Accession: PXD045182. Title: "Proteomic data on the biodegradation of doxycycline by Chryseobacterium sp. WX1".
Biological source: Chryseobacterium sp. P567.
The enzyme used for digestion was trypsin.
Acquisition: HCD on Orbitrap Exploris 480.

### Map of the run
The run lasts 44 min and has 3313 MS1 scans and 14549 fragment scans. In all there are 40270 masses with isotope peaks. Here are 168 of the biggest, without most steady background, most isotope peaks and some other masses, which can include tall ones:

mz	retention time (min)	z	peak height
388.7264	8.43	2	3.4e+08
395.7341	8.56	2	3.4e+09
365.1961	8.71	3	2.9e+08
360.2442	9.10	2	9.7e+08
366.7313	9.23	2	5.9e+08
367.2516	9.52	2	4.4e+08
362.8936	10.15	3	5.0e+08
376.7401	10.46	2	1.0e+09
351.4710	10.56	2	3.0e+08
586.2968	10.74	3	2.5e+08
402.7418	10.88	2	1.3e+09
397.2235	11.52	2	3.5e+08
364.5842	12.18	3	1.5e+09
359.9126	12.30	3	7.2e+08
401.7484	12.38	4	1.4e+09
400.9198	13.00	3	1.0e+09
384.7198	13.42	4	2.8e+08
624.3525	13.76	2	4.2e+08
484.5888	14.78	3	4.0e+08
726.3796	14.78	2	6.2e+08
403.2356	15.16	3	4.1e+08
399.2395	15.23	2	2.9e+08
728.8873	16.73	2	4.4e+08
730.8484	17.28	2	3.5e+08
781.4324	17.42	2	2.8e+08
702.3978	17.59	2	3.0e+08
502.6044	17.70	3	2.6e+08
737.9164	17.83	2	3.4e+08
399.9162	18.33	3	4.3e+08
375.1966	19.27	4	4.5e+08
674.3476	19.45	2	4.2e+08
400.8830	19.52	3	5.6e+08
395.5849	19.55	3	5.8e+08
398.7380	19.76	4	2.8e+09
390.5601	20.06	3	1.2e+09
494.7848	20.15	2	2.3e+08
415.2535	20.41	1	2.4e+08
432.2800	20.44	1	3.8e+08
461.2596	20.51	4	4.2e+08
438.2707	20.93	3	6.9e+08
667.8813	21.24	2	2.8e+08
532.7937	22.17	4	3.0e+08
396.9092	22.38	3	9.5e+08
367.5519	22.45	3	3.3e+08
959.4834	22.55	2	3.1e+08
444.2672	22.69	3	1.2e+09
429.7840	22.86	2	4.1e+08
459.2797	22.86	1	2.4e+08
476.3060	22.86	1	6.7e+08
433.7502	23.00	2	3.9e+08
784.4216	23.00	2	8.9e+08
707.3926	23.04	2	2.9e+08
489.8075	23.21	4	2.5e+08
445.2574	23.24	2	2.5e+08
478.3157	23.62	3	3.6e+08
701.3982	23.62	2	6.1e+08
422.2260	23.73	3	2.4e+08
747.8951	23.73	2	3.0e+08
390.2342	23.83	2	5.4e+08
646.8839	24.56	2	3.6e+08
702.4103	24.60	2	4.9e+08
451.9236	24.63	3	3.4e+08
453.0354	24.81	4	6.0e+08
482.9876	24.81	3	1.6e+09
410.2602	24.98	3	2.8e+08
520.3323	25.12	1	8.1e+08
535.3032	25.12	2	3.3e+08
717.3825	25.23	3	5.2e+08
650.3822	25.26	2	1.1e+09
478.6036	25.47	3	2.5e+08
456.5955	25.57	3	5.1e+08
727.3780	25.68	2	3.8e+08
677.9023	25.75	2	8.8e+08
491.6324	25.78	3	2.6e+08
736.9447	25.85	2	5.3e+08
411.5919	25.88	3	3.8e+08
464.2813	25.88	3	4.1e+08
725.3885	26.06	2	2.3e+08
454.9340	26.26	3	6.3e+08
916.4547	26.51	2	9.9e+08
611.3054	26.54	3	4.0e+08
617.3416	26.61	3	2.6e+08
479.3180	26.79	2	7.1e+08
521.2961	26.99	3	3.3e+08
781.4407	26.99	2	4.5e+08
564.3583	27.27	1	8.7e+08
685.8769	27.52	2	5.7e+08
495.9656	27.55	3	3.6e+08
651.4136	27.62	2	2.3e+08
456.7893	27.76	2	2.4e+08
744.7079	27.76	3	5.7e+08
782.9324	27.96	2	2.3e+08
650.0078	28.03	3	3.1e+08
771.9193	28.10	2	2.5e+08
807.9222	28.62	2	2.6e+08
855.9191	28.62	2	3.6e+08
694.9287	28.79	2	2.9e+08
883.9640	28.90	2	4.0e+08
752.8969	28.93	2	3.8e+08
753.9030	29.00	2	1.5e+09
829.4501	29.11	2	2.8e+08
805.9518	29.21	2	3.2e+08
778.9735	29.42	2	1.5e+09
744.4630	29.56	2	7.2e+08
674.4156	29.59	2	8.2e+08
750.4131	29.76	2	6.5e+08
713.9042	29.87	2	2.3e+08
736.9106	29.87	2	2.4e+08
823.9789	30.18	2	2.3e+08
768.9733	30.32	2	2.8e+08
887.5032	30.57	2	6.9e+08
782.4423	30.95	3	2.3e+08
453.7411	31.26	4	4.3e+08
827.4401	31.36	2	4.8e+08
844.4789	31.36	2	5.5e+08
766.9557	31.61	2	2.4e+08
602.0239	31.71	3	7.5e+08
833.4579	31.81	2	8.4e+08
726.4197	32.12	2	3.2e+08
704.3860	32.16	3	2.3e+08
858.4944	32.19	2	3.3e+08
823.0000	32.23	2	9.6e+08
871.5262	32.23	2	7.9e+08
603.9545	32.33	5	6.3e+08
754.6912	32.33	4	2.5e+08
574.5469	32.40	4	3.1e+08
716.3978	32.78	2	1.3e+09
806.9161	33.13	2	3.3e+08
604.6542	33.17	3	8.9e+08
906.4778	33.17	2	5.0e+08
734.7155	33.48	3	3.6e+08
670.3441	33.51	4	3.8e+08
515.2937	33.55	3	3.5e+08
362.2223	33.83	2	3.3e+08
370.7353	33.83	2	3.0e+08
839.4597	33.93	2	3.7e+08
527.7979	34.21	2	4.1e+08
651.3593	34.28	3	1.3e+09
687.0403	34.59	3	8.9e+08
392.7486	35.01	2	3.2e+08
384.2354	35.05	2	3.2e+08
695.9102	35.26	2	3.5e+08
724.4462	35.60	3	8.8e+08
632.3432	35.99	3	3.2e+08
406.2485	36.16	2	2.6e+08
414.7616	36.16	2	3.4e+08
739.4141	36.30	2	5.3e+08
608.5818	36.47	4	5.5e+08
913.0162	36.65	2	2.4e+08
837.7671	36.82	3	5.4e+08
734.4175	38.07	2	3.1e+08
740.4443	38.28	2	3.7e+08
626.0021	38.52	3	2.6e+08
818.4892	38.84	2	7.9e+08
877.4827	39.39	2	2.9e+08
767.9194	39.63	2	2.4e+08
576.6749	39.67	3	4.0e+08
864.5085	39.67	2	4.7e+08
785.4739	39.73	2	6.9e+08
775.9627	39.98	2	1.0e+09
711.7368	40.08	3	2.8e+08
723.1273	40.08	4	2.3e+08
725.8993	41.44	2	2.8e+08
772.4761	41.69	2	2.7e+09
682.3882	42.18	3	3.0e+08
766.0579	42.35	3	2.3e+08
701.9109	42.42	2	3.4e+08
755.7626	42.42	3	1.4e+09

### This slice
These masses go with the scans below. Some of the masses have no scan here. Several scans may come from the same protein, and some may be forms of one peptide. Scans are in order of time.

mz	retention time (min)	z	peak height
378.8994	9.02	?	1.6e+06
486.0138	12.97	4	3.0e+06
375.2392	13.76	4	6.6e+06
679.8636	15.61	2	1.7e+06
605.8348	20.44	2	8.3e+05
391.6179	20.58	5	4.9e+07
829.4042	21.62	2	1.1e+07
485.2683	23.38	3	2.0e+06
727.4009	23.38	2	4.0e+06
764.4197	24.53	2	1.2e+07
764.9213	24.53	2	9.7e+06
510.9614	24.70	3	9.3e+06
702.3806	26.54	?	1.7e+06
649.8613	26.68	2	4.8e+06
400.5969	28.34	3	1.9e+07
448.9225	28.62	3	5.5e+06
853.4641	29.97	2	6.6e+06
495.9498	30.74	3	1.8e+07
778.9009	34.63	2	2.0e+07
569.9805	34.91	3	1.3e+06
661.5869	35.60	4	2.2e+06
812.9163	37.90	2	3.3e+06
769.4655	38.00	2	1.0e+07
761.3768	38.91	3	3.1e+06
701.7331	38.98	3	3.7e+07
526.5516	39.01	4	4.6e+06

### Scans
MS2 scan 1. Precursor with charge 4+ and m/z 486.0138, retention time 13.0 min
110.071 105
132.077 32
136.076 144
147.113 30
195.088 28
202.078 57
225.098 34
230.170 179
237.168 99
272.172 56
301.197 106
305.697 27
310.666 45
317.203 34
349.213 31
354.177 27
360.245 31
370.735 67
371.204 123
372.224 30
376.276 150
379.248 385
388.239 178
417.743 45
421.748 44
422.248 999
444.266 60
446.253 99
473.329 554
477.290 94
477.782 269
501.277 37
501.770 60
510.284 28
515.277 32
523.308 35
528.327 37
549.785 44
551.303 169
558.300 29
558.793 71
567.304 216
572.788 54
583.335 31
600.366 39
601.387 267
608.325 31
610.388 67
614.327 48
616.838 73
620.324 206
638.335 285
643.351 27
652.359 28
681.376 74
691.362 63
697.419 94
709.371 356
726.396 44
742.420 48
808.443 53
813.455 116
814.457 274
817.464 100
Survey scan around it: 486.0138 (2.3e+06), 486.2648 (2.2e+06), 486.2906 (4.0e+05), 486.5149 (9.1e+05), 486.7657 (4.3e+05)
Best candidate: (tmt)-SAYSAVNQGHSHPK(tmt)
Confidence: high
Not ruled out: none found
Fragment matches:
* 376.276 = y1
* 473.329 = y2
* 237.168 = y2++
* 610.388 = y3
* 305.697 = y3++
* 697.419 = y4
* 349.213 = y4++
* 417.743 = y5++
* 446.253 = y6++
* 510.284 = y7++
* 567.304 = y8++
* 616.838 = y9++
* 652.359 = y10++
* 317.203 = b1
* 388.239 = b2
* 551.303 = b3
* 638.335 = b4
* 709.371 = b5
* 808.443 = b6
* 501.277 = y7-H2O++
* 501.770 = y7-NH3++
* 558.300 = y8-H2O++
* 558.793 = y8-NH3++
* 608.325 = y9-NH3++
* 643.351 = y10-H2O++
* 620.324 = b4-H2O
* 691.362 = b5-H2O
* 360.245 = a2
* 523.308 = a3
* 681.376 = a5
* 195.088 = internal GH
* 225.098 = internal HS
* 110.071 = immonium H
* 136.076 = immonium Y
* 230.170 = tag ion

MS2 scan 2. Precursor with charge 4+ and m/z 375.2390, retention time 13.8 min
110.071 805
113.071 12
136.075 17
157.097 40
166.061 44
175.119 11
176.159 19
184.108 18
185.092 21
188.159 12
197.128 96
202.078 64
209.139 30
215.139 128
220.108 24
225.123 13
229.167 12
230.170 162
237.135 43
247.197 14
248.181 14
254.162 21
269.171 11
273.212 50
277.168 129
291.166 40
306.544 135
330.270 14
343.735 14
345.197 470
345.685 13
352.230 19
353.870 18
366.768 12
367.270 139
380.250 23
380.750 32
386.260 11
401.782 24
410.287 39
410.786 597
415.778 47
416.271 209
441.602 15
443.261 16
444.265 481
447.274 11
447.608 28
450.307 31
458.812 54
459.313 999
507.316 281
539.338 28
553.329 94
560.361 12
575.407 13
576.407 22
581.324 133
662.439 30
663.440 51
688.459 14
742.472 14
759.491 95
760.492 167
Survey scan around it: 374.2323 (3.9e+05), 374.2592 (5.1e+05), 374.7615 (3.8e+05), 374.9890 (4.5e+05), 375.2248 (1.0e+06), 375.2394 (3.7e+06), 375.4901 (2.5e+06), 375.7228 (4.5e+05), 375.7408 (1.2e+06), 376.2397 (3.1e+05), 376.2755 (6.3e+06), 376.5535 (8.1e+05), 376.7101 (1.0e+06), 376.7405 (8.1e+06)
Best candidate: (tmt)-DVHPSK(tmt)K(tmt)
Confidence: medium
Not ruled out: none found
Fragment matches:
* 367.270 = y2++
* 410.786 = y3++
* 459.313 = y4++
* 306.544 = y4+++
* 352.230 = y5+++
* 345.197 = b1
* 444.265 = b2
* 581.324 = b3
* 291.166 = b3++
* 401.782 = y3-H2O++
* 450.307 = y4-H2O++
* 416.271 = a2
* 553.329 = a3
* 157.097 = internal PS-CO
* 185.092 = internal PS
* 209.139 = internal VH-CO
* 237.135 = internal VH
* 110.071 = immonium H
* 230.170 = tag ion

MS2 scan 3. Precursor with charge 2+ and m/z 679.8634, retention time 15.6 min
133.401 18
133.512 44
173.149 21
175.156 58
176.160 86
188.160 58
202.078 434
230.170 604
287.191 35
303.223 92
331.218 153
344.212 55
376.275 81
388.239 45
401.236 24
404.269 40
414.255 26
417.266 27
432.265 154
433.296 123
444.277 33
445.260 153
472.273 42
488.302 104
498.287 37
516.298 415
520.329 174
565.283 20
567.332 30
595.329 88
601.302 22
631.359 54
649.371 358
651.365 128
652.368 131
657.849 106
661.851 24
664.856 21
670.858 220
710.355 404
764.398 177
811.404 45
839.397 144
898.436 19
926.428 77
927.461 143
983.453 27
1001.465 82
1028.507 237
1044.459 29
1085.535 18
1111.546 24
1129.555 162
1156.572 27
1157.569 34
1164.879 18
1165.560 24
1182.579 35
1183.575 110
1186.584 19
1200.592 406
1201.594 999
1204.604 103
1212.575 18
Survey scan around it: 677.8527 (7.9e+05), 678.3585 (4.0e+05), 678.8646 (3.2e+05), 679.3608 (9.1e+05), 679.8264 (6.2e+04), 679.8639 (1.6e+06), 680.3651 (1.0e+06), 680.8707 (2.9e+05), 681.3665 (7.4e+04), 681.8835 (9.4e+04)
Best candidate: (tmt)-TTYDESGK(tmt)
Confidence: high
Not ruled out: none found
Fragment matches:
* 376.275 = y1
* 433.296 = y2
* 520.329 = y3
* 649.371 = y4
* 764.398 = y5
* 927.461 = y6
* 1028.507 = y7
* 331.218 = b1
* 432.265 = b2
* 595.329 = b3
* 710.355 = b4
* 839.397 = b5
* 926.428 = b6
* 983.453 = b7
* 631.359 = y4-H2O
* 414.255 = b2-H2O
* 303.223 = a1
* 404.269 = a2
* 567.332 = a3
* 811.404 = a5
* 898.436 = a6
* 670.858 = precursor-H2O++
* 230.170 = tag ion

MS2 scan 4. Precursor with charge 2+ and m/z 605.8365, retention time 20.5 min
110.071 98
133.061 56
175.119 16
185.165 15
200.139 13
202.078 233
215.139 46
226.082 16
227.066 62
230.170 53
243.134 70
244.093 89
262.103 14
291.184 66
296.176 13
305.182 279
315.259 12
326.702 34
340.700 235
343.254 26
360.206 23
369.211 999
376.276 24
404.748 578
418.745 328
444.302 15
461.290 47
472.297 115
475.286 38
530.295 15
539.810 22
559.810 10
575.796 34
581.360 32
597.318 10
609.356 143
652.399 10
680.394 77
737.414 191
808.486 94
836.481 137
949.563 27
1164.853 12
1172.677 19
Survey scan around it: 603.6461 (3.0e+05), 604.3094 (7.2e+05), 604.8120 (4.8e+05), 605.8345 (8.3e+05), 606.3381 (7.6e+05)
Best candidate: (tmt)-LEHAGVIEN
Confidence: high
Not ruled out: none found
Fragment matches:
* 133.061 = y1
* 262.103 = y2
* 343.254 = b1
* 472.297 = b2
* 609.356 = b3
* 680.394 = b4
* 340.700 = b4++
* 737.414 = b5
* 369.211 = b5++
* 836.481 = b6
* 418.745 = b6++
* 949.563 = b7
* 475.286 = b7++
* 539.810 = b8++
* 244.093 = y2-H2O
* 360.206 = b5-H2O++
* 315.259 = a1
* 444.302 = a2
* 581.360 = a3
* 652.399 = a4
* 808.486 = a6
* 597.318 = precursor-NH3++
* 215.139 = internal IE-CO
* 243.134 = internal IE
* 110.071 = immonium H
* 230.170 = tag ion

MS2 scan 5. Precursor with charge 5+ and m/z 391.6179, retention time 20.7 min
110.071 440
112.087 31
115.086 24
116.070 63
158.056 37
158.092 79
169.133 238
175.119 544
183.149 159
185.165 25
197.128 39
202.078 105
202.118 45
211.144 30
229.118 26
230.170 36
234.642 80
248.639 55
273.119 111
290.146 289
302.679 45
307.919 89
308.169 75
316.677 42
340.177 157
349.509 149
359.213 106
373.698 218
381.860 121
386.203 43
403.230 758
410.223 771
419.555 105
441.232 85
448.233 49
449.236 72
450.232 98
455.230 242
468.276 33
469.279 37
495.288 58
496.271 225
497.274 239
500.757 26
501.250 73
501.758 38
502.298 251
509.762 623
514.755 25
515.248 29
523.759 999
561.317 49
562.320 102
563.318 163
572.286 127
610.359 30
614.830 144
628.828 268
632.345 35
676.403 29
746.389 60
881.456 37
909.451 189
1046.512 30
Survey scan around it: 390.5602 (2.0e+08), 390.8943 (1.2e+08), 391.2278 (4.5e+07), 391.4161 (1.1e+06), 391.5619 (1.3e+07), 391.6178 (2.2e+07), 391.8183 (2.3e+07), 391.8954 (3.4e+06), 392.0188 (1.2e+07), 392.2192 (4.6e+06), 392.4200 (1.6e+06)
Best candidate: (tmt)-HGAHNYHPLPVVLDR
Confidence: high
Not ruled out: none found
Fragment matches:
* 175.119 = y1
* 290.146 = y2
* 403.230 = y3
* 202.118 = y3++
* 502.298 = y4
* 495.288 = b3
* 632.345 = b4
* 316.677 = b4++
* 746.389 = b5
* 373.698 = b5++
* 909.451 = b6
* 455.230 = b6++
* 1046.512 = b7
* 523.759 = b7++
* 349.509 = b7+++
* 572.286 = b8++
* 381.860 = b8+++
* 628.828 = b9++
* 419.555 = b9+++
* 158.092 = y1-NH3
* 273.119 = y2-NH3
* 386.203 = y3-NH3
* 514.755 = b7-H2O++
* 515.248 = b7-NH3++
* 881.456 = a6
* 169.133 = internal PV-CO
* 183.149 = internal PL-CO
* 197.128 = internal PV
* 211.144 = internal PL
* 229.118 = internal LD
* 110.071 = immonium H
* 112.087 = immonium R-NH3
* 230.170 = tag ion

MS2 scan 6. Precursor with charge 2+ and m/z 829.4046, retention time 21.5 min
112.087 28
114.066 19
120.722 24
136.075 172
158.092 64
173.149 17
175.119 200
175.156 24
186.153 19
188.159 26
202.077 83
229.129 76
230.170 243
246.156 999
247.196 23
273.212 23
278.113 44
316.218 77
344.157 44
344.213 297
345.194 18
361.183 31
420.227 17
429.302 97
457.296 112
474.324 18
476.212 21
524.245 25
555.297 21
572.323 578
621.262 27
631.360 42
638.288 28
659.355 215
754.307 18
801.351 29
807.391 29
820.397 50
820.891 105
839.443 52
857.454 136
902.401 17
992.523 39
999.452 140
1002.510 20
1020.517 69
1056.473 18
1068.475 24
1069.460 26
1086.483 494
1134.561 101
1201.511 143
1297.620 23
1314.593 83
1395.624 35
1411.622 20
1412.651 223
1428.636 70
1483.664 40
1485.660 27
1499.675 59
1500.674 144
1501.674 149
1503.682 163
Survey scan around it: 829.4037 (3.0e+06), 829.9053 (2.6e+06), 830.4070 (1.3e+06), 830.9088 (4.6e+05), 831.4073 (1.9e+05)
Best candidate: (tmt)-NIDSPTYNYDAR
Confidence: high
Not ruled out: none found
Fragment matches:
* 175.119 = y1
* 246.156 = y2
* 361.183 = y3
* 524.245 = y4
* 638.288 = y5
* 801.351 = y6
* 902.401 = y7
* 999.452 = y8
* 1086.483 = y9
* 1201.511 = y10
* 1314.593 = y11
* 344.213 = b1
* 457.296 = b2
* 572.323 = b3
* 659.355 = b4
* 857.454 = b6
* 1020.517 = b7
* 1134.561 = b8
* 1297.620 = b9
* 1412.651 = b10
* 158.092 = y1-NH3
* 229.129 = y2-NH3
* 344.157 = y3-NH3
* 621.262 = y5-NH3
* 1068.475 = y9-H2O
* 1069.460 = y9-NH3
* 555.297 = b3-NH3
* 839.443 = b6-H2O
* 1002.510 = b7-H2O
* 1395.624 = b10-NH3
* 316.218 = a1
* 429.302 = a2
* 631.360 = a4
* 992.523 = a7
* 820.397 = precursor-H2O++
* 820.891 = precursor-NH3++
* 278.113 = internal YN
* 476.212 = internal PTYN
* 754.307 = internal PTYNYD
* 112.087 = immonium R-NH3
* 136.075 = immonium Y
* 230.170 = tag ion

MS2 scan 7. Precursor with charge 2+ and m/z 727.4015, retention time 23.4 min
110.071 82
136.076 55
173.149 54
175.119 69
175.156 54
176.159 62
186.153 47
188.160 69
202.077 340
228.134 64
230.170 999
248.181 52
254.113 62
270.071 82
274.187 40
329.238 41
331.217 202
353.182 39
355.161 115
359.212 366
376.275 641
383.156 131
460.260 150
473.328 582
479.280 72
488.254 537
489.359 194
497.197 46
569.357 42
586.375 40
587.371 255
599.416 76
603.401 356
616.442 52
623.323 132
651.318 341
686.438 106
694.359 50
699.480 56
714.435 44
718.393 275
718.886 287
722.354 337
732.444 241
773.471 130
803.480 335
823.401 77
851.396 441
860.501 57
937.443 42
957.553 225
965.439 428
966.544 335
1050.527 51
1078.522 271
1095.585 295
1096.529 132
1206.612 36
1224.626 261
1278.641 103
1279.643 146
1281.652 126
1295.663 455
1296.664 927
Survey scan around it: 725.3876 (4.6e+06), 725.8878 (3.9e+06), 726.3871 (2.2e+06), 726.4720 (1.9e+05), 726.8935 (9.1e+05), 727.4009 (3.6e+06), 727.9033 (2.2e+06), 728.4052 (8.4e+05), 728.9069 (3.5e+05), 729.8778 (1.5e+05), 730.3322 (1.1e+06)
Best candidate: (tmt)-EEYAENLK(tmt)
Confidence: high
Not ruled out: none found
Fragment matches:
* 376.275 = y1
* 489.359 = y2
* 603.401 = y3
* 732.444 = y4
* 803.480 = y5
* 966.544 = y6
* 1095.585 = y7
* 359.212 = b1
* 488.254 = b2
* 651.318 = b3
* 722.354 = b4
* 851.396 = b5
* 965.439 = b6
* 1078.522 = b7
* 586.375 = y3-NH3
* 714.435 = y4-H2O
* 331.217 = a1
* 460.260 = a2
* 623.323 = a3
* 694.359 = a4
* 823.401 = a5
* 937.443 = a6
* 1050.527 = a7
* 718.393 = precursor-H2O++
* 718.886 = precursor-NH3++
* 228.134 = internal NL
* 136.076 = immonium Y
* 230.170 = tag ion

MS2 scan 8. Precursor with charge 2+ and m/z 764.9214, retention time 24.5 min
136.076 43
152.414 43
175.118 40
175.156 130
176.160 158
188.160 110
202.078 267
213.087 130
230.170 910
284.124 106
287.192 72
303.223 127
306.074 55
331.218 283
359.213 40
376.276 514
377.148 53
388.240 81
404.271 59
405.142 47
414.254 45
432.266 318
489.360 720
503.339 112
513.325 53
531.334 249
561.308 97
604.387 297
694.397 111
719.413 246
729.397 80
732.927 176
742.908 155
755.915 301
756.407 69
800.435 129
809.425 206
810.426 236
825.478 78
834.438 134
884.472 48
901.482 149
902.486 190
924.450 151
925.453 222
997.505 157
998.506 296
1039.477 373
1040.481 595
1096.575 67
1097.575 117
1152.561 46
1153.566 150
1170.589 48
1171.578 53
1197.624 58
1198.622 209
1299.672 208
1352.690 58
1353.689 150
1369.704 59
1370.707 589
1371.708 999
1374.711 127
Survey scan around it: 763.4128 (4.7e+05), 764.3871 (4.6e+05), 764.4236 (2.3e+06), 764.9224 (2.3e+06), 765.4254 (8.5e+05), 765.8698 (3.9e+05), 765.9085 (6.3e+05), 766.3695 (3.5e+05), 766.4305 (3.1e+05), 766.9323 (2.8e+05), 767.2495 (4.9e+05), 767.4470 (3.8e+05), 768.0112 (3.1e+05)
Best candidate: (tmt)-TTVYDDDIK(tmt) isolated at M+1
Confidence: high
Not ruled out: none found
Fragment matches:
* 376.276 = y1
* 489.360 = y2
* 604.387 = y3
* 719.413 = y4
* 834.438 = y5
* 997.505 = y6
* 1096.575 = y7
* 1197.624 = y8
* 331.218 = b1
* 432.266 = b2
* 531.334 = b3
* 694.397 = b4
* 809.425 = b5
* 924.450 = b6
* 1039.477 = b7
* 1152.561 = b8
* 414.254 = b2-H2O
* 513.325 = b3-H2O
* 303.223 = a1
* 404.271 = a2
* 503.339 = a3
* 136.076 = immonium Y
* 230.170 = tag ion
* 810.426 = b5 13C
* 925.453 = b6 13C
* 998.506 = y6 13C
* 1040.481 = b7 13C
* 1097.575 = y7 13C
* 1153.566 = b8 13C
* 1198.622 = y8 13C

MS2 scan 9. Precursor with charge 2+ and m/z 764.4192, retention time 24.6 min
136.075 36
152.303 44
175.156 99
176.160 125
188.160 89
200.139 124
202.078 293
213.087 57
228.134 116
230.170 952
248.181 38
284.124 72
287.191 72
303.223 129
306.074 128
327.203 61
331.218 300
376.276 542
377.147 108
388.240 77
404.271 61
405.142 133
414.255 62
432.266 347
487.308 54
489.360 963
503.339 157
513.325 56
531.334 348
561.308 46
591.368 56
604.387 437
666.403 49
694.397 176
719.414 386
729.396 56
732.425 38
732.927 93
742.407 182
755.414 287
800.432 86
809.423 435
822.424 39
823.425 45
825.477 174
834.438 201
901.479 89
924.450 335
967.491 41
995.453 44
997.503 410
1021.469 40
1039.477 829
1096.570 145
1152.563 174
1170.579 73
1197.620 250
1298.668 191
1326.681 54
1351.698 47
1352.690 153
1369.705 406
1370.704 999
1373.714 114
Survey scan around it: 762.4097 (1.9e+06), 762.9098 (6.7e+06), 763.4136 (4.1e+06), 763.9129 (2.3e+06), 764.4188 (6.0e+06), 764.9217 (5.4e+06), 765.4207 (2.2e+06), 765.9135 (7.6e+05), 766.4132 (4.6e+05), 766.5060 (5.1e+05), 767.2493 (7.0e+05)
Best candidate: (tmt)-TTVYDDDIK(tmt)
Confidence: high
Not ruled out: none found
Fragment matches:
* 376.276 = y1
* 489.360 = y2
* 604.387 = y3
* 719.414 = y4
* 834.438 = y5
* 997.503 = y6
* 1096.570 = y7
* 1197.620 = y8
* 331.218 = b1
* 432.266 = b2
* 531.334 = b3
* 694.397 = b4
* 809.423 = b5
* 924.450 = b6
* 1039.477 = b7
* 1152.563 = b8
* 414.255 = b2-H2O
* 513.325 = b3-H2O
* 1021.469 = b7-H2O
* 303.223 = a1
* 404.271 = a2
* 503.339 = a3
* 666.403 = a4
* 755.414 = precursor-H2O++
* 136.075 = immonium Y
* 230.170 = tag ion

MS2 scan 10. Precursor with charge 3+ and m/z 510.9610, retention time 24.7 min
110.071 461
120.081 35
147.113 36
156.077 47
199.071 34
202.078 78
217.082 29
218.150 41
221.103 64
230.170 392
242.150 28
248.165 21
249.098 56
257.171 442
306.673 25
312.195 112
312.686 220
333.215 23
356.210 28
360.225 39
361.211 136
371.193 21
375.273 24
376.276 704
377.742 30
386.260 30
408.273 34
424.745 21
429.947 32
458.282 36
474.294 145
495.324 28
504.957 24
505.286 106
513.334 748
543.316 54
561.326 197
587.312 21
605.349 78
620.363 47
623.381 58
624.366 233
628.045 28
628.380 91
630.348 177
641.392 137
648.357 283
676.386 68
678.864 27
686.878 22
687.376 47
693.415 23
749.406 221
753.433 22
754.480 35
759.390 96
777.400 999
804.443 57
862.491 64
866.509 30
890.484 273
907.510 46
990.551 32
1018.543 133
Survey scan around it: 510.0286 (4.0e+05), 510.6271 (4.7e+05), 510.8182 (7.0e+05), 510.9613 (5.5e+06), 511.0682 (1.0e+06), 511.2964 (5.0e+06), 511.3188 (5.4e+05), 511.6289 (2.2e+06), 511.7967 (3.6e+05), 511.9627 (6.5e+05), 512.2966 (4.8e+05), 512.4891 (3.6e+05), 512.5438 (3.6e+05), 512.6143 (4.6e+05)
Best candidate: (tmt)-MLSSELQHK(tmt)
Confidence: high
Not ruled out: none found
Fragment matches:
* 376.276 = y1
* 513.334 = y2
* 257.171 = y2++
* 641.392 = y3
* 754.480 = y4
* 377.742 = y4++
* 361.211 = b1
* 474.294 = b2
* 561.326 = b3
* 648.357 = b4
* 777.400 = b5
* 890.484 = b6
* 1018.543 = b7
* 495.324 = y2-H2O
* 623.381 = y3-H2O
* 624.366 = y3-NH3
* 312.686 = y3-NH3++
* 543.316 = b3-H2O
* 630.348 = b4-H2O
* 759.390 = b5-H2O
* 333.215 = a1
* 620.363 = a4
* 749.406 = a5
* 862.491 = a6
* 990.551 = a7
* 504.957 = precursor-H2O+++
* 505.286 = precursor-NH3+++
* 199.071 = internal SE-H2O
* 217.082 = internal SE
* 242.150 = internal LQ
* 371.193 = internal ELQ
* 110.071 = immonium H
* 230.170 = tag ion

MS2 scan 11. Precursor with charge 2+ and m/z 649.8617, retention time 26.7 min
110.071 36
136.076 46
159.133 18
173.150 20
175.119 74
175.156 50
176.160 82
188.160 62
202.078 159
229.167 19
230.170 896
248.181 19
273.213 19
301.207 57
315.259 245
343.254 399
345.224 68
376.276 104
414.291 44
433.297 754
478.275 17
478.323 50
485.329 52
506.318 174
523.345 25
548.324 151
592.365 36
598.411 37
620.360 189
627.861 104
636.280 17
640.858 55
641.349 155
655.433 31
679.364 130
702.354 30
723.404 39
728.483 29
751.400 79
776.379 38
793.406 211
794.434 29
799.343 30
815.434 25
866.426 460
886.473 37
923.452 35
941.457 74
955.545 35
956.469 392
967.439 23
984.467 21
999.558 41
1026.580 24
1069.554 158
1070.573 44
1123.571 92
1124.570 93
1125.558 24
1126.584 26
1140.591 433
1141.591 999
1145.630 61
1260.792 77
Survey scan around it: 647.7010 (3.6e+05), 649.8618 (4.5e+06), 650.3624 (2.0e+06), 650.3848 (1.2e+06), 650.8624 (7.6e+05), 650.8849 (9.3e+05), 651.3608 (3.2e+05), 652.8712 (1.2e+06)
Best candidate: (tmt)-LYNMDGK(tmt)
Confidence: fairly high
Not ruled out: none found
Fragment matches:
* 376.276 = y1
* 433.297 = y2
* 548.324 = y3
* 679.364 = y4
* 793.406 = y5
* 956.469 = y6
* 343.254 = b1
* 506.318 = b2
* 620.360 = b3
* 751.400 = b4
* 866.426 = b5
* 923.452 = b6
* 776.379 = y5-NH3
* 315.259 = a1
* 478.323 = a2
* 592.365 = a3
* 723.404 = a4
* 640.858 = precursor-H2O++
* 641.349 = precursor-NH3++
* 136.076 = immonium Y
* 230.170 = tag ion
Probable co-eluting peptide: (tmt)-ALAIGANDAVR (2+, m/z 650.38): y1 175.119, y3 345.224, b2 414.291, b3 485.329, b4 598.411, b5 655.433, y7 702.354, y8 815.434, y9 886.473, b8 955.545, y10 999.558, b9 1026.580

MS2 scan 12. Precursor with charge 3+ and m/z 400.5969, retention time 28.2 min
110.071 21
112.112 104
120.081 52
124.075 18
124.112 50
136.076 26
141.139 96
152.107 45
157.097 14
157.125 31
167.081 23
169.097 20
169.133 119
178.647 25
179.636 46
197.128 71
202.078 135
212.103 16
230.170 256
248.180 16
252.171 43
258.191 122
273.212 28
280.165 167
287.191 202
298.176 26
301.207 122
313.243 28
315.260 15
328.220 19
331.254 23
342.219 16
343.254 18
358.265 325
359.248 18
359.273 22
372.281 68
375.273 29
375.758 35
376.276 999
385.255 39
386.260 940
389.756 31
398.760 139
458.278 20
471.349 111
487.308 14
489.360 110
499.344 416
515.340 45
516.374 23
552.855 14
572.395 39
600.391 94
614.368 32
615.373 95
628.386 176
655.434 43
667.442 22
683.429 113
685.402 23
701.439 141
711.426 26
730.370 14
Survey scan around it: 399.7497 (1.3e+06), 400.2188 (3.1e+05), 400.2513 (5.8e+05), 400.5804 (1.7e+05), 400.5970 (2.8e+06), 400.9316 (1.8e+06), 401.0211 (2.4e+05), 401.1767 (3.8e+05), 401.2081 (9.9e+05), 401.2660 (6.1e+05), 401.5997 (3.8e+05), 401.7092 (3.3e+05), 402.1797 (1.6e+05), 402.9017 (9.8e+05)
Best candidate: (tmt)-GVIET(-h2o)IK(tmt)
Confidence: fairly high
Not ruled out: none found
Fragment matches:
* 376.276 = y1
* 489.360 = y2
* 572.395 = y3
* 701.439 = y4
* 287.191 = b1
* 386.260 = b2
* 499.344 = b3
* 628.386 = b4
* 711.426 = b5
* 359.248 = y1-NH3
* 683.429 = y4-H2O
* 342.219 = y4-H2O++
* 398.760 = y5-H2O++
* 358.265 = a2
* 471.349 = a3
* 600.391 = precursor++
* 169.133 = internal T(-h2o)I-CO
* 197.128 = internal T(-h2o)I
* 230.170 = tag ion

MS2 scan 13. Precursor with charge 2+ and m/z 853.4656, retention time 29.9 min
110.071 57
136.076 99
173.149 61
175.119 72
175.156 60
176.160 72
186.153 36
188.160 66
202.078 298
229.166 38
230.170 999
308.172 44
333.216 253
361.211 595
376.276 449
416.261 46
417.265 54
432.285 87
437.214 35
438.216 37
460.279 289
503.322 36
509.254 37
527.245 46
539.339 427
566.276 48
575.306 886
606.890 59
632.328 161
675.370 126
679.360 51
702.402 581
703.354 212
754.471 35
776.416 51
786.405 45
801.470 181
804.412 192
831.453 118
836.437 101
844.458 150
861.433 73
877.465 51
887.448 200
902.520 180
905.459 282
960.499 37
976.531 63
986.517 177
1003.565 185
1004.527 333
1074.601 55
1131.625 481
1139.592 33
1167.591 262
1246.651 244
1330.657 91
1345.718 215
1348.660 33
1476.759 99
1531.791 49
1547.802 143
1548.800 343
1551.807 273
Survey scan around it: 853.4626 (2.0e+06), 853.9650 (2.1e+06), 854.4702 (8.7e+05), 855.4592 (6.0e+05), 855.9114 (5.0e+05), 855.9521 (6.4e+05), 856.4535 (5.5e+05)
Best candidate: (tmt)-MVDGATTVYYK(tmt)
Confidence: high
Not ruled out: none found
Fragment matches:
* 376.276 = y1
* 539.339 = y2
* 702.402 = y3
* 801.470 = y4
* 902.520 = y5
* 1003.565 = y6
* 1074.601 = y7
* 1131.625 = y8
* 1246.651 = y9
* 1345.718 = y10
* 361.211 = b1
* 460.279 = b2
* 575.306 = b3
* 632.328 = b4
* 804.412 = b6
* 905.459 = b7
* 1004.527 = b8
* 1167.591 = b9
* 1330.657 = b10
* 786.405 = b6-H2O
* 887.448 = b7-H2O
* 986.517 = b8-H2O
* 333.216 = a1
* 432.285 = a2
* 776.416 = a6
* 877.465 = a7
* 976.531 = a8
* 1139.592 = a9
* 844.458 = precursor-H2O++
* 136.076 = immonium Y
* 230.170 = tag ion

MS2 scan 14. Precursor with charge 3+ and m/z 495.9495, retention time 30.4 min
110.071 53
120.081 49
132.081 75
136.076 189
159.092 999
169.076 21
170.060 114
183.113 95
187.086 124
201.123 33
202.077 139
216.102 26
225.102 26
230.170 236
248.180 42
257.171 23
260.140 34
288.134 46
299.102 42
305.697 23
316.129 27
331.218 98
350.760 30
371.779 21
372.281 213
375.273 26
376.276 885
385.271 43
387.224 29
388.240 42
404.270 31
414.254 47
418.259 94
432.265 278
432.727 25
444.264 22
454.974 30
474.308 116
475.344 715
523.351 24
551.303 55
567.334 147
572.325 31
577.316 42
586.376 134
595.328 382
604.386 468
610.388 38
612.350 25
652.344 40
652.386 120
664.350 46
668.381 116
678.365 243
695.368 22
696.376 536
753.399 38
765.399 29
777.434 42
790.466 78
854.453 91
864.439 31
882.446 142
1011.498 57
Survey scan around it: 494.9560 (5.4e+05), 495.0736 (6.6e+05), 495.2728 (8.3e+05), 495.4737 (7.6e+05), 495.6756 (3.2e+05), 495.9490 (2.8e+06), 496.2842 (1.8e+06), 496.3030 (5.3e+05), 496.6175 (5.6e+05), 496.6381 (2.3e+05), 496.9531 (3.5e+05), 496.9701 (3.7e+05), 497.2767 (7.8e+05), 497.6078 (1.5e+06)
Best candidate: (tmt)-TTYTWEVK(tmt)
Confidence: high
Not ruled out: none found
Fragment matches:
* 376.276 = y1
* 475.344 = y2
* 604.386 = y3
* 790.466 = y4
* 331.218 = b1
* 432.265 = b2
* 595.328 = b3
* 696.376 = b4
* 1011.498 = b6
* 586.376 = y3-H2O
* 387.224 = y4-NH3++
* 414.254 = b2-H2O
* 577.316 = b3-H2O
* 678.365 = b4-H2O
* 864.439 = b5-H2O
* 404.270 = a2
* 567.334 = a3
* 668.381 = a4
* 260.140 = internal TW-CO
* 288.134 = internal TW
* 316.129 = internal WE
* 136.076 = immonium Y
* 159.092 = immonium W
* 230.170 = tag ion

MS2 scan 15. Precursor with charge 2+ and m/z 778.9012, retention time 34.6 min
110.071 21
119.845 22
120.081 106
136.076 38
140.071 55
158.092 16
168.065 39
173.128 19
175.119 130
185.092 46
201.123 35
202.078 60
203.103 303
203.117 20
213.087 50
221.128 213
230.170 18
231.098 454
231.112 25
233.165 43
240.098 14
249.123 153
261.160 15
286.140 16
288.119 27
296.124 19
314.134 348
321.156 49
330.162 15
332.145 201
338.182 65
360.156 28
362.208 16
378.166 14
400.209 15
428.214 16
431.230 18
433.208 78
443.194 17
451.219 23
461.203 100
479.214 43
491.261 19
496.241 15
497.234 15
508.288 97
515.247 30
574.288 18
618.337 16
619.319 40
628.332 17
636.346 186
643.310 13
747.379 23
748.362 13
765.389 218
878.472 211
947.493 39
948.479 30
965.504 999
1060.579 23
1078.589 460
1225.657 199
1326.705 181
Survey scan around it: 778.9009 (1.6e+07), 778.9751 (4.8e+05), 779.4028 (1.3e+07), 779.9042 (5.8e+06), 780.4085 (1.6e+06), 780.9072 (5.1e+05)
Best candidate: TETFISLEQGIYR
Confidence: high
Not ruled out: none found
Fragment matches:
* 175.119 = y1
* 338.182 = y2
* 508.288 = y4
* 636.346 = y5
* 765.389 = y6
* 878.472 = y7
* 965.504 = y8
* 1078.589 = y9
* 1225.657 = y10
* 1326.705 = y11
* 231.098 = b2
* 332.145 = b3
* 479.214 = b4
* 158.092 = y1-NH3
* 321.156 = y2-NH3
* 491.261 = y4-NH3
* 619.319 = y5-NH3
* 747.379 = y6-H2O
* 748.362 = y6-NH3
* 431.230 = y7-NH3++
* 947.493 = y8-H2O
* 948.479 = y8-NH3
* 1060.579 = y9-H2O
* 213.087 = b2-H2O
* 314.134 = b3-H2O
* 461.203 = b4-H2O
* 574.288 = b5-H2O
* 203.103 = a2
* 451.219 = a4
* 173.128 = internal IS-CO
* 201.123 = internal IS
* 221.128 = internal TF-CO
* 231.112 = internal TF-H2O
* 233.165 = internal FI-CO
* 249.123 = internal TF
* 261.160 = internal FI
* 360.156 = internal ETF-H2O
* 362.208 = internal TFI
* 378.166 = internal ETF
* 428.214 = internal LEQG
* 120.081 = immonium F
* 136.076 = immonium Y

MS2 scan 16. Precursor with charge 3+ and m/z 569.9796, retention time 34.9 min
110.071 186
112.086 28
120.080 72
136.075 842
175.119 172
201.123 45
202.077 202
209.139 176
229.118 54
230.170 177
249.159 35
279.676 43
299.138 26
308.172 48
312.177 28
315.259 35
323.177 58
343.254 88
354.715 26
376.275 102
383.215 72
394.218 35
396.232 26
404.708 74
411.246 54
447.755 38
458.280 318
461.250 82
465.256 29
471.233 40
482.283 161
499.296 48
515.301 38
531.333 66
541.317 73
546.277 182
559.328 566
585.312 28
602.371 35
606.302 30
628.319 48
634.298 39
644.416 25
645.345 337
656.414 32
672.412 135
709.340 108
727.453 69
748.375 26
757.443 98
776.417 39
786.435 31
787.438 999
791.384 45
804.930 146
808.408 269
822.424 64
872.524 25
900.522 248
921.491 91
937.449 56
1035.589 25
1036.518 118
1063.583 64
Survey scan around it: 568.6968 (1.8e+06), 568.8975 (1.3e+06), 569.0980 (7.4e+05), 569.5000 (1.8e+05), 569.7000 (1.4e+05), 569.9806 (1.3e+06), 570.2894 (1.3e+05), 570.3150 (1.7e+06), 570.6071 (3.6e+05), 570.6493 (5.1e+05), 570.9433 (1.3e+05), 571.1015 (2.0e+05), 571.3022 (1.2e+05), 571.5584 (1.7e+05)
Best candidate: (tmt)-IDTIDLYYAHRV
Confidence: high
Not ruled out: none found
Fragment matches:
* 411.246 = y3
* 482.283 = y4
* 645.345 = y5
* 323.177 = y5++
* 808.408 = y6
* 404.708 = y6++
* 921.491 = y7
* 461.250 = y7++
* 1036.518 = y8
* 343.254 = b1
* 458.280 = b2
* 559.328 = b3
* 672.412 = b4
* 787.438 = b5
* 900.522 = b6
* 1063.583 = b7
* 394.218 = y3-NH3
* 465.256 = y4-NH3
* 628.319 = y5-NH3
* 791.384 = y6-NH3
* 541.317 = b3-H2O
* 315.259 = a1
* 531.333 = a3
* 644.416 = a4
* 872.524 = a6
* 1035.589 = a7
* 201.123 = internal ID-CO
* 229.118 = internal ID
* 110.071 = immonium H
* 112.086 = immonium R-NH3
* 136.075 = immonium Y
* 230.170 = tag ion

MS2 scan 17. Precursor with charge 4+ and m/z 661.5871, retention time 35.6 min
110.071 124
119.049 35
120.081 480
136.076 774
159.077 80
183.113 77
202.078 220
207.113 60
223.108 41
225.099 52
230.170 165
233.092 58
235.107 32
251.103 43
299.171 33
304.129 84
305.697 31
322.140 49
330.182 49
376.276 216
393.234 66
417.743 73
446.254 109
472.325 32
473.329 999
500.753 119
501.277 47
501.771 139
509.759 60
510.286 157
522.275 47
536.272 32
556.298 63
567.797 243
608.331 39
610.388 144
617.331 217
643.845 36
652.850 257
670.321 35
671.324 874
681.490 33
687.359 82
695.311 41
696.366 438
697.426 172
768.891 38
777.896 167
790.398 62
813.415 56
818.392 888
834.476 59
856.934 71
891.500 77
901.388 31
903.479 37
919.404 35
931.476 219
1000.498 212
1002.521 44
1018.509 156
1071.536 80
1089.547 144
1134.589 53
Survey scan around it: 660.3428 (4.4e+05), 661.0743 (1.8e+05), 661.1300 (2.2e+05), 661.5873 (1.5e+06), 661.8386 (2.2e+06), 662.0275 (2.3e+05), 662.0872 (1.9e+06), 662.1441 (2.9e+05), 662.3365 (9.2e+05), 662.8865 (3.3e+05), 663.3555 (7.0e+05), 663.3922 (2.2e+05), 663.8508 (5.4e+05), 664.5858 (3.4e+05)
Relative to scan 1, the neutral mass is about 702.29 Da heavier. Shared peaks include scan 1's y1, y2, y3, y3++, y4, y5++, y6++ and y7++.
Best candidate: (tmt)-YYDFLSAYSAVN(deam)QGHSHPK(tmt)
Confidence: fairly high
Not ruled out: none found
Fragment matches:
* 376.276 = y1
* 473.329 = y2
* 610.388 = y3
* 305.697 = y3++
* 697.426 = y4
* 834.476 = y5
* 417.743 = y5++
* 891.500 = y6
* 446.254 = y6++
* 510.286 = y7++
* 1134.589 = y8
* 567.797 = y8++
* 617.331 = y9++
* 652.850 = y10++
* 696.366 = y11++
* 777.896 = y12++
* 813.415 = y13++
* 856.934 = y14++
* 393.234 = b1
* 556.298 = b2
* 671.324 = b3
* 818.392 = b4
* 931.476 = b5
* 1018.509 = b6
* 1089.547 = b7
* 501.277 = y7-H2O++
* 501.771 = y7-NH3++
* 608.331 = y9-H2O++
* 643.845 = y10-H2O++
* 687.359 = y11-H2O++
* 768.891 = y12-H2O++
* 1000.498 = b6-H2O
* 1071.536 = b7-H2O
* 790.398 = a4
* 903.479 = a5
* 159.077 = internal SA
* 207.113 = internal AY-CO
* 223.108 = internal YS-CO
* 225.099 = internal HS
* 233.092 = internal YS-H2O
* 235.107 = internal AY
* 251.103 = internal YS
* 304.129 = internal SAY-H2O
* 322.140 = internal SAY
* 110.071 = immonium H
* 120.081 = immonium F
* 136.076 = immonium Y
* 230.170 = tag ion

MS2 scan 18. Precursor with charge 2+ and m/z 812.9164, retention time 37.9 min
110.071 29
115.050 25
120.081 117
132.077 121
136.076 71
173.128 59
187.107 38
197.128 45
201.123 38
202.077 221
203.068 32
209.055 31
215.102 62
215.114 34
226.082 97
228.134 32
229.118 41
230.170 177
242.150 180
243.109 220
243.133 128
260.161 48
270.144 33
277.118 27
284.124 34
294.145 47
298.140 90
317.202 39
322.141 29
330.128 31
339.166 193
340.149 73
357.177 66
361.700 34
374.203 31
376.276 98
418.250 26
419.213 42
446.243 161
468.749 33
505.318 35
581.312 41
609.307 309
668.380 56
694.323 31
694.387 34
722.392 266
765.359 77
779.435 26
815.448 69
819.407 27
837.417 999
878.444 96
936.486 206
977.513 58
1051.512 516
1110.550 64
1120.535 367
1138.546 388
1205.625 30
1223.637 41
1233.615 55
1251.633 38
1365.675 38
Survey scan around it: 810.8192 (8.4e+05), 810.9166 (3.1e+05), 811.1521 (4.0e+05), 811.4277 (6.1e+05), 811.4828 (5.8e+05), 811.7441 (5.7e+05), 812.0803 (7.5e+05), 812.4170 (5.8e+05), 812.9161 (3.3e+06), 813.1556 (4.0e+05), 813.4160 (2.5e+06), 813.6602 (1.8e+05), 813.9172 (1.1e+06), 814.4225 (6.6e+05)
Best candidate: (tmt)-SEYLDVDSINQL
Confidence: medium
Not ruled out: (tmt)-SEYLDVDSINQI [very low]
Fragment matches, taking the likeliest candidate:
* 260.161 = y2
* 374.203 = y3
* 317.202 = b1
* 446.243 = b2
* 609.307 = b3
* 722.392 = b4
* 837.417 = b5
* 936.486 = b6
* 1051.512 = b7
* 1138.546 = b8
* 1251.633 = b9
* 1365.675 = b10
* 242.150 = y2-H2O
* 243.133 = y2-NH3
* 357.177 = y3-NH3
* 819.407 = b5-H2O
* 1120.535 = b8-H2O
* 1233.615 = b9-H2O
* 418.250 = a2
* 581.312 = a3
* 1110.550 = a8
* 1223.637 = a9
* 173.128 = internal SI-CO
* 187.107 = internal DV-CO
* 201.123 = internal SI
* 203.068 = internal DS
* 215.102 = internal DV
* 215.114 = internal NQ-CO
* 228.134 = internal IN
* 229.118 = internal LD
* 243.109 = internal NQ
* 330.128 = internal DVD
* 136.076 = immonium Y
* 230.170 = tag ion

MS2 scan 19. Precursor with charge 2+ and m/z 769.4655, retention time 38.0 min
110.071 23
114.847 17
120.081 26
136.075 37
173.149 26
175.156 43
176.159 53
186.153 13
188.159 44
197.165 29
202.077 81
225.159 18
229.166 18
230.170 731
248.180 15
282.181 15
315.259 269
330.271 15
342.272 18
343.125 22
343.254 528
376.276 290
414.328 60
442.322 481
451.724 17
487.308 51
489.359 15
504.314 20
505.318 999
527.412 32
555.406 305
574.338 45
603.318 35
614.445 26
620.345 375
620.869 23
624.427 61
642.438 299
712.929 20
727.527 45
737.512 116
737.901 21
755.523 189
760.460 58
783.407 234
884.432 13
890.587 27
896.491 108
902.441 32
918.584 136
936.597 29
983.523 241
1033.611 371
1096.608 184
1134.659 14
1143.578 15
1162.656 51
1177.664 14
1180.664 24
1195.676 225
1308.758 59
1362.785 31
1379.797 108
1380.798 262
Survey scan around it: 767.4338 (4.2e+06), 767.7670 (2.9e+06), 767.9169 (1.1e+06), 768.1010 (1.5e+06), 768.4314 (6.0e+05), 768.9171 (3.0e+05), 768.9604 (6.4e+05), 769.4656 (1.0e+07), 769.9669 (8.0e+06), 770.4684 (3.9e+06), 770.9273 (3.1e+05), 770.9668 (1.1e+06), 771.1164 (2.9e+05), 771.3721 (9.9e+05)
Best candidate: (tmt)-IVLSLYN(deam)EK(tmt)
Confidence: high
Not ruled out: none found
Fragment matches:
* 376.276 = y1
* 505.318 = y2
* 620.345 = y3
* 783.407 = y4
* 896.491 = y5
* 983.523 = y6
* 1096.608 = y7
* 1195.676 = y8
* 343.254 = b1
* 442.322 = b2
* 555.406 = b3
* 642.438 = b4
* 755.523 = b5
* 918.584 = b6
* 1033.611 = b7
* 1162.656 = b8
* 487.308 = y2-H2O
* 603.318 = y3-NH3
* 1177.664 = y8-H2O
* 624.427 = b4-H2O
* 737.512 = b5-H2O
* 315.259 = a1
* 414.328 = a2
* 527.412 = a3
* 614.445 = a4
* 727.527 = a5
* 890.587 = a6
* 1134.659 = a8
* 760.460 = precursor-H2O++
* 136.075 = immonium Y
* 230.170 = tag ion

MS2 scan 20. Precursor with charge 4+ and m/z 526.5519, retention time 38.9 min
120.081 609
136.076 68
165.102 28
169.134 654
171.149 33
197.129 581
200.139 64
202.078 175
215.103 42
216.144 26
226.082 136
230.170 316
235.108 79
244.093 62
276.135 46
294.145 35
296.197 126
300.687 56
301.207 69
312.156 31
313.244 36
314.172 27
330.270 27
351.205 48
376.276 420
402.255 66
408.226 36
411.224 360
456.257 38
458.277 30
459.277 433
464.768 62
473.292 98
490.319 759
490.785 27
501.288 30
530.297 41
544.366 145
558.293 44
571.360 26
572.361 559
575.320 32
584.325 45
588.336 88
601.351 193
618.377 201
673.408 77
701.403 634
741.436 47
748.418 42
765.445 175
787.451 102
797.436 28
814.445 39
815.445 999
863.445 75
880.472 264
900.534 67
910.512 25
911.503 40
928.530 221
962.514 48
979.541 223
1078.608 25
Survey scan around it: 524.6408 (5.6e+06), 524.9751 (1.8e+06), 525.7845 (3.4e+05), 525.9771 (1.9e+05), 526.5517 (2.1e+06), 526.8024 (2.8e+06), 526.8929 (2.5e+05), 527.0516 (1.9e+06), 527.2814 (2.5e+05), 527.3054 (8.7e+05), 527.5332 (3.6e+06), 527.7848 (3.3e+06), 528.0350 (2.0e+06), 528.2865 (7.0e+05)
Best candidate: (tmt)-ATGLENLPVVDFQNK(tmt)
Confidence: high
Not ruled out: none found
Fragment matches:
* 376.276 = y1
* 490.319 = y2
* 618.377 = y3
* 765.445 = y4
* 880.472 = y5
* 979.541 = y6
* 1078.608 = y7
* 588.336 = y8++
* 301.207 = b1
* 402.255 = b2
* 459.277 = b3
* 572.361 = b4
* 701.403 = b5
* 815.445 = b6
* 928.530 = b7
* 473.292 = y2-NH3
* 601.351 = y3-NH3
* 748.418 = y4-NH3
* 863.445 = y5-NH3
* 962.514 = y6-NH3
* 814.445 = y12-NH3++
* 797.436 = b6-H2O
* 910.512 = b7-H2O
* 911.503 = b7-NH3
* 544.366 = a4
* 673.408 = a5
* 787.451 = a6
* 900.534 = a7
* 169.134 = internal PV-CO
* 197.129 = internal PV
* 215.103 = internal VD
* 226.082 = internal EN-H2O
* 244.093 = internal EN
* 276.135 = internal FQ
* 296.197 = internal PVV
* 314.172 = internal VVD
* 411.224 = internal PVVD
* 558.293 = internal PVVDF
* 120.081 = immonium F
* 230.170 = tag ion

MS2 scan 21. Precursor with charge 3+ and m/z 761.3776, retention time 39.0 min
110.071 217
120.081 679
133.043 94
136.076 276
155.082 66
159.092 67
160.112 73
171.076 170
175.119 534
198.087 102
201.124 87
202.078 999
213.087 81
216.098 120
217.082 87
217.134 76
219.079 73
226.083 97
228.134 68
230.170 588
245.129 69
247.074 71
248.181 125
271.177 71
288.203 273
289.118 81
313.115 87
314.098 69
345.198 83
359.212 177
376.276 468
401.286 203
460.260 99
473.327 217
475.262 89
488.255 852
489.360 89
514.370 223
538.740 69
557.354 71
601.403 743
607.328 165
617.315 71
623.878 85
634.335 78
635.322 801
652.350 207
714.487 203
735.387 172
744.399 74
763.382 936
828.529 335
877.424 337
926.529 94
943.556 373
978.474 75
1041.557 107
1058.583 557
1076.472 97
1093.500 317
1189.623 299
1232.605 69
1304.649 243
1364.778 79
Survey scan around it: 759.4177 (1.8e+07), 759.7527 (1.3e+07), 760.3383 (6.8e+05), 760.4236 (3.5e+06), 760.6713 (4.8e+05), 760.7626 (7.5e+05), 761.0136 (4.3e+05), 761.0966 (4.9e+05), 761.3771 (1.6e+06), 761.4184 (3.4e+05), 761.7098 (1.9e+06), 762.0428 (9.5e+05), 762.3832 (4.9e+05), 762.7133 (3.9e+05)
Best candidate: (tmt)-EEFQNTDMDDNLSLIIR
Confidence: high
Not ruled out: none found
Fragment matches:
* 175.119 = y1
* 288.203 = y2
* 401.286 = y3
* 514.370 = y4
* 601.403 = y5
* 714.487 = y6
* 828.529 = y7
* 943.556 = y8
* 1058.583 = y9
* 1189.623 = y10
* 1304.649 = y11
* 359.212 = b1
* 488.255 = b2
* 635.322 = b3
* 763.382 = b4
* 877.424 = b5
* 978.474 = b6
* 1093.500 = b7
* 271.177 = y2-NH3
* 926.529 = y8-NH3
* 1041.557 = y9-NH3
* 617.315 = b3-H2O
* 1076.472 = b7-NH3
* 460.260 = a2
* 607.328 = a3
* 735.387 = a4
* 198.087 = internal NT-H2O
* 201.124 = internal LS
* 216.098 = internal NT
* 217.082 = internal TD
* 219.079 = internal DM-CO
* 228.134 = internal NL
* 247.074 = internal DM
* 120.081 = immonium F
* 230.170 = tag ion

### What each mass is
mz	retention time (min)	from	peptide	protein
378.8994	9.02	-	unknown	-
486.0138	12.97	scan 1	(tmt)-SAYSAVNQGHSHPK(tmt)	rocD
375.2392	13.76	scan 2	(tmt)-DVHPSK(tmt)K(tmt) (uncertain)	DUF4349 domain-containing protein (A0A411DM02), if the peptide is right
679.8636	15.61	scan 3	(tmt)-TTYDESGK(tmt)	Membrane-binding protein (A0A411DLM0)
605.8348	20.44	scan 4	(tmt)-LEHAGVIEN	Transcriptional regulator (A0A0N0ZWS4)
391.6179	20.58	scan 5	(tmt)-HGAHNYHPLPVVLDR	rocD
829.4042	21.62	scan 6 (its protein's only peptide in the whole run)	(tmt)-NIDSPTYNYDAR	TIR domain-containing protein (A0A1N7KQP3) (rests on one peptide)
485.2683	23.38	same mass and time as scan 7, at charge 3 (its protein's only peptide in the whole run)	(tmt)-EEYAENLK(tmt)	GTP-binding protein (A0AAD0YX66) (rests on one peptide)
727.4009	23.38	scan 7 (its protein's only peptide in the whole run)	(tmt)-EEYAENLK(tmt)	GTP-binding protein (A0AAD0YX66) (rests on one peptide)
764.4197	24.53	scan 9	(tmt)-TTVYDDDIK(tmt)	Membrane-binding protein (A0A411DLM0)
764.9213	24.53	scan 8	(tmt)-TTVYDDDIK(tmt) isolated at M+1	Membrane-binding protein (A0A411DLM0)
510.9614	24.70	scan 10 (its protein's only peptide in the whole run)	(tmt)-MLSSELQHK(tmt)	cobT (rests on one peptide)
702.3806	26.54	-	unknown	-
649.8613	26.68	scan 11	(tmt)-LYNMDGK(tmt)	Membrane-binding protein (A0A411DLM0)
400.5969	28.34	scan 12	(tmt)-GVIET(-h2o)IK(tmt)	starch synthase (A0A1Z3W8G6)
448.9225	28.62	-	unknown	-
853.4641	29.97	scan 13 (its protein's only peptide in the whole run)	(tmt)-MVDGATTVYYK(tmt)	T9SS type A sorting domain-containing protein (A0A411DHK3) (rests on one peptide)
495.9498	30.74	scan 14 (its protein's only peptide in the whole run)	(tmt)-TTYTWEVK(tmt)	M1 family peptidase (A0A411DQ93) (rests on one peptide)
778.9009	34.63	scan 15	TETFISLEQGIYR	Transcriptional regulator (A0A0N0ZWS4)
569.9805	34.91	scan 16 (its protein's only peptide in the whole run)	(tmt)-IDTIDLYYAHRV	Aldo/keto reductase (A0A411DM72) (rests on one peptide)
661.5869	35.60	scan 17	(tmt)-YYDFLSAYSAVN(deam)QGHSHPK(tmt)	rocD
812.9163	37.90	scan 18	(tmt)-SEYLDVDSINQL (I or L uncertain)	starch synthase (A0A1Z3W8G6)
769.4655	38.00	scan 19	(tmt)-IVLSLYN(deam)EK(tmt)	starch synthase (A0A1Z3W8G6)
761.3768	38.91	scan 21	(tmt)-EEFQNTDMDDNLSLIIR	DUF4349 domain-containing protein (A0A411DM02)
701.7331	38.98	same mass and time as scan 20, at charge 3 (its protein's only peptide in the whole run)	(tmt)-ATGLENLPVVDFQNK(tmt)	Glycine betaine/L-proline ABC transporter ATP-binding protein (A0A411DQ66) (rests on one peptide)
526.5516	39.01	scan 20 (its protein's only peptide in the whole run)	(tmt)-ATGLENLPVVDFQNK(tmt)	Glycine betaine/L-proline ABC transporter ATP-binding protein (A0A411DQ66) (rests on one peptide)

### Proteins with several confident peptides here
- Scans 1, 5 and 17: 3 peptides of ornithine aminotransferase (rocD, A0AAD0YWK2, Chryseobacterium indologenes). These scans cover residues 20-34 and 48-66 of its 416 residues.
- Scans 3, 8, 9 and 11: 3 peptides of Membrane-binding protein (EU348_08685, A0A411DLM0, Chryseobacterium indologenes). These scans cover residues 157-165, 252-259 and 473-479 of its 513 residues.
- Scans 4 and 15: 2 peptides of Transcriptional regulator (AOB46_07090, A0A0N0ZWS4, Chryseobacterium indologenes). These scans cover residues 51-59 and 140-152 of its 156 residues.
- Scans 12, 18 and 19: 3 peptides of starch synthase (EG352_19730, A0A1Z3W8G6, Chryseobacterium indologenes). These scans cover residues 127-133, 171-179 and 244-255 of its 256 residues.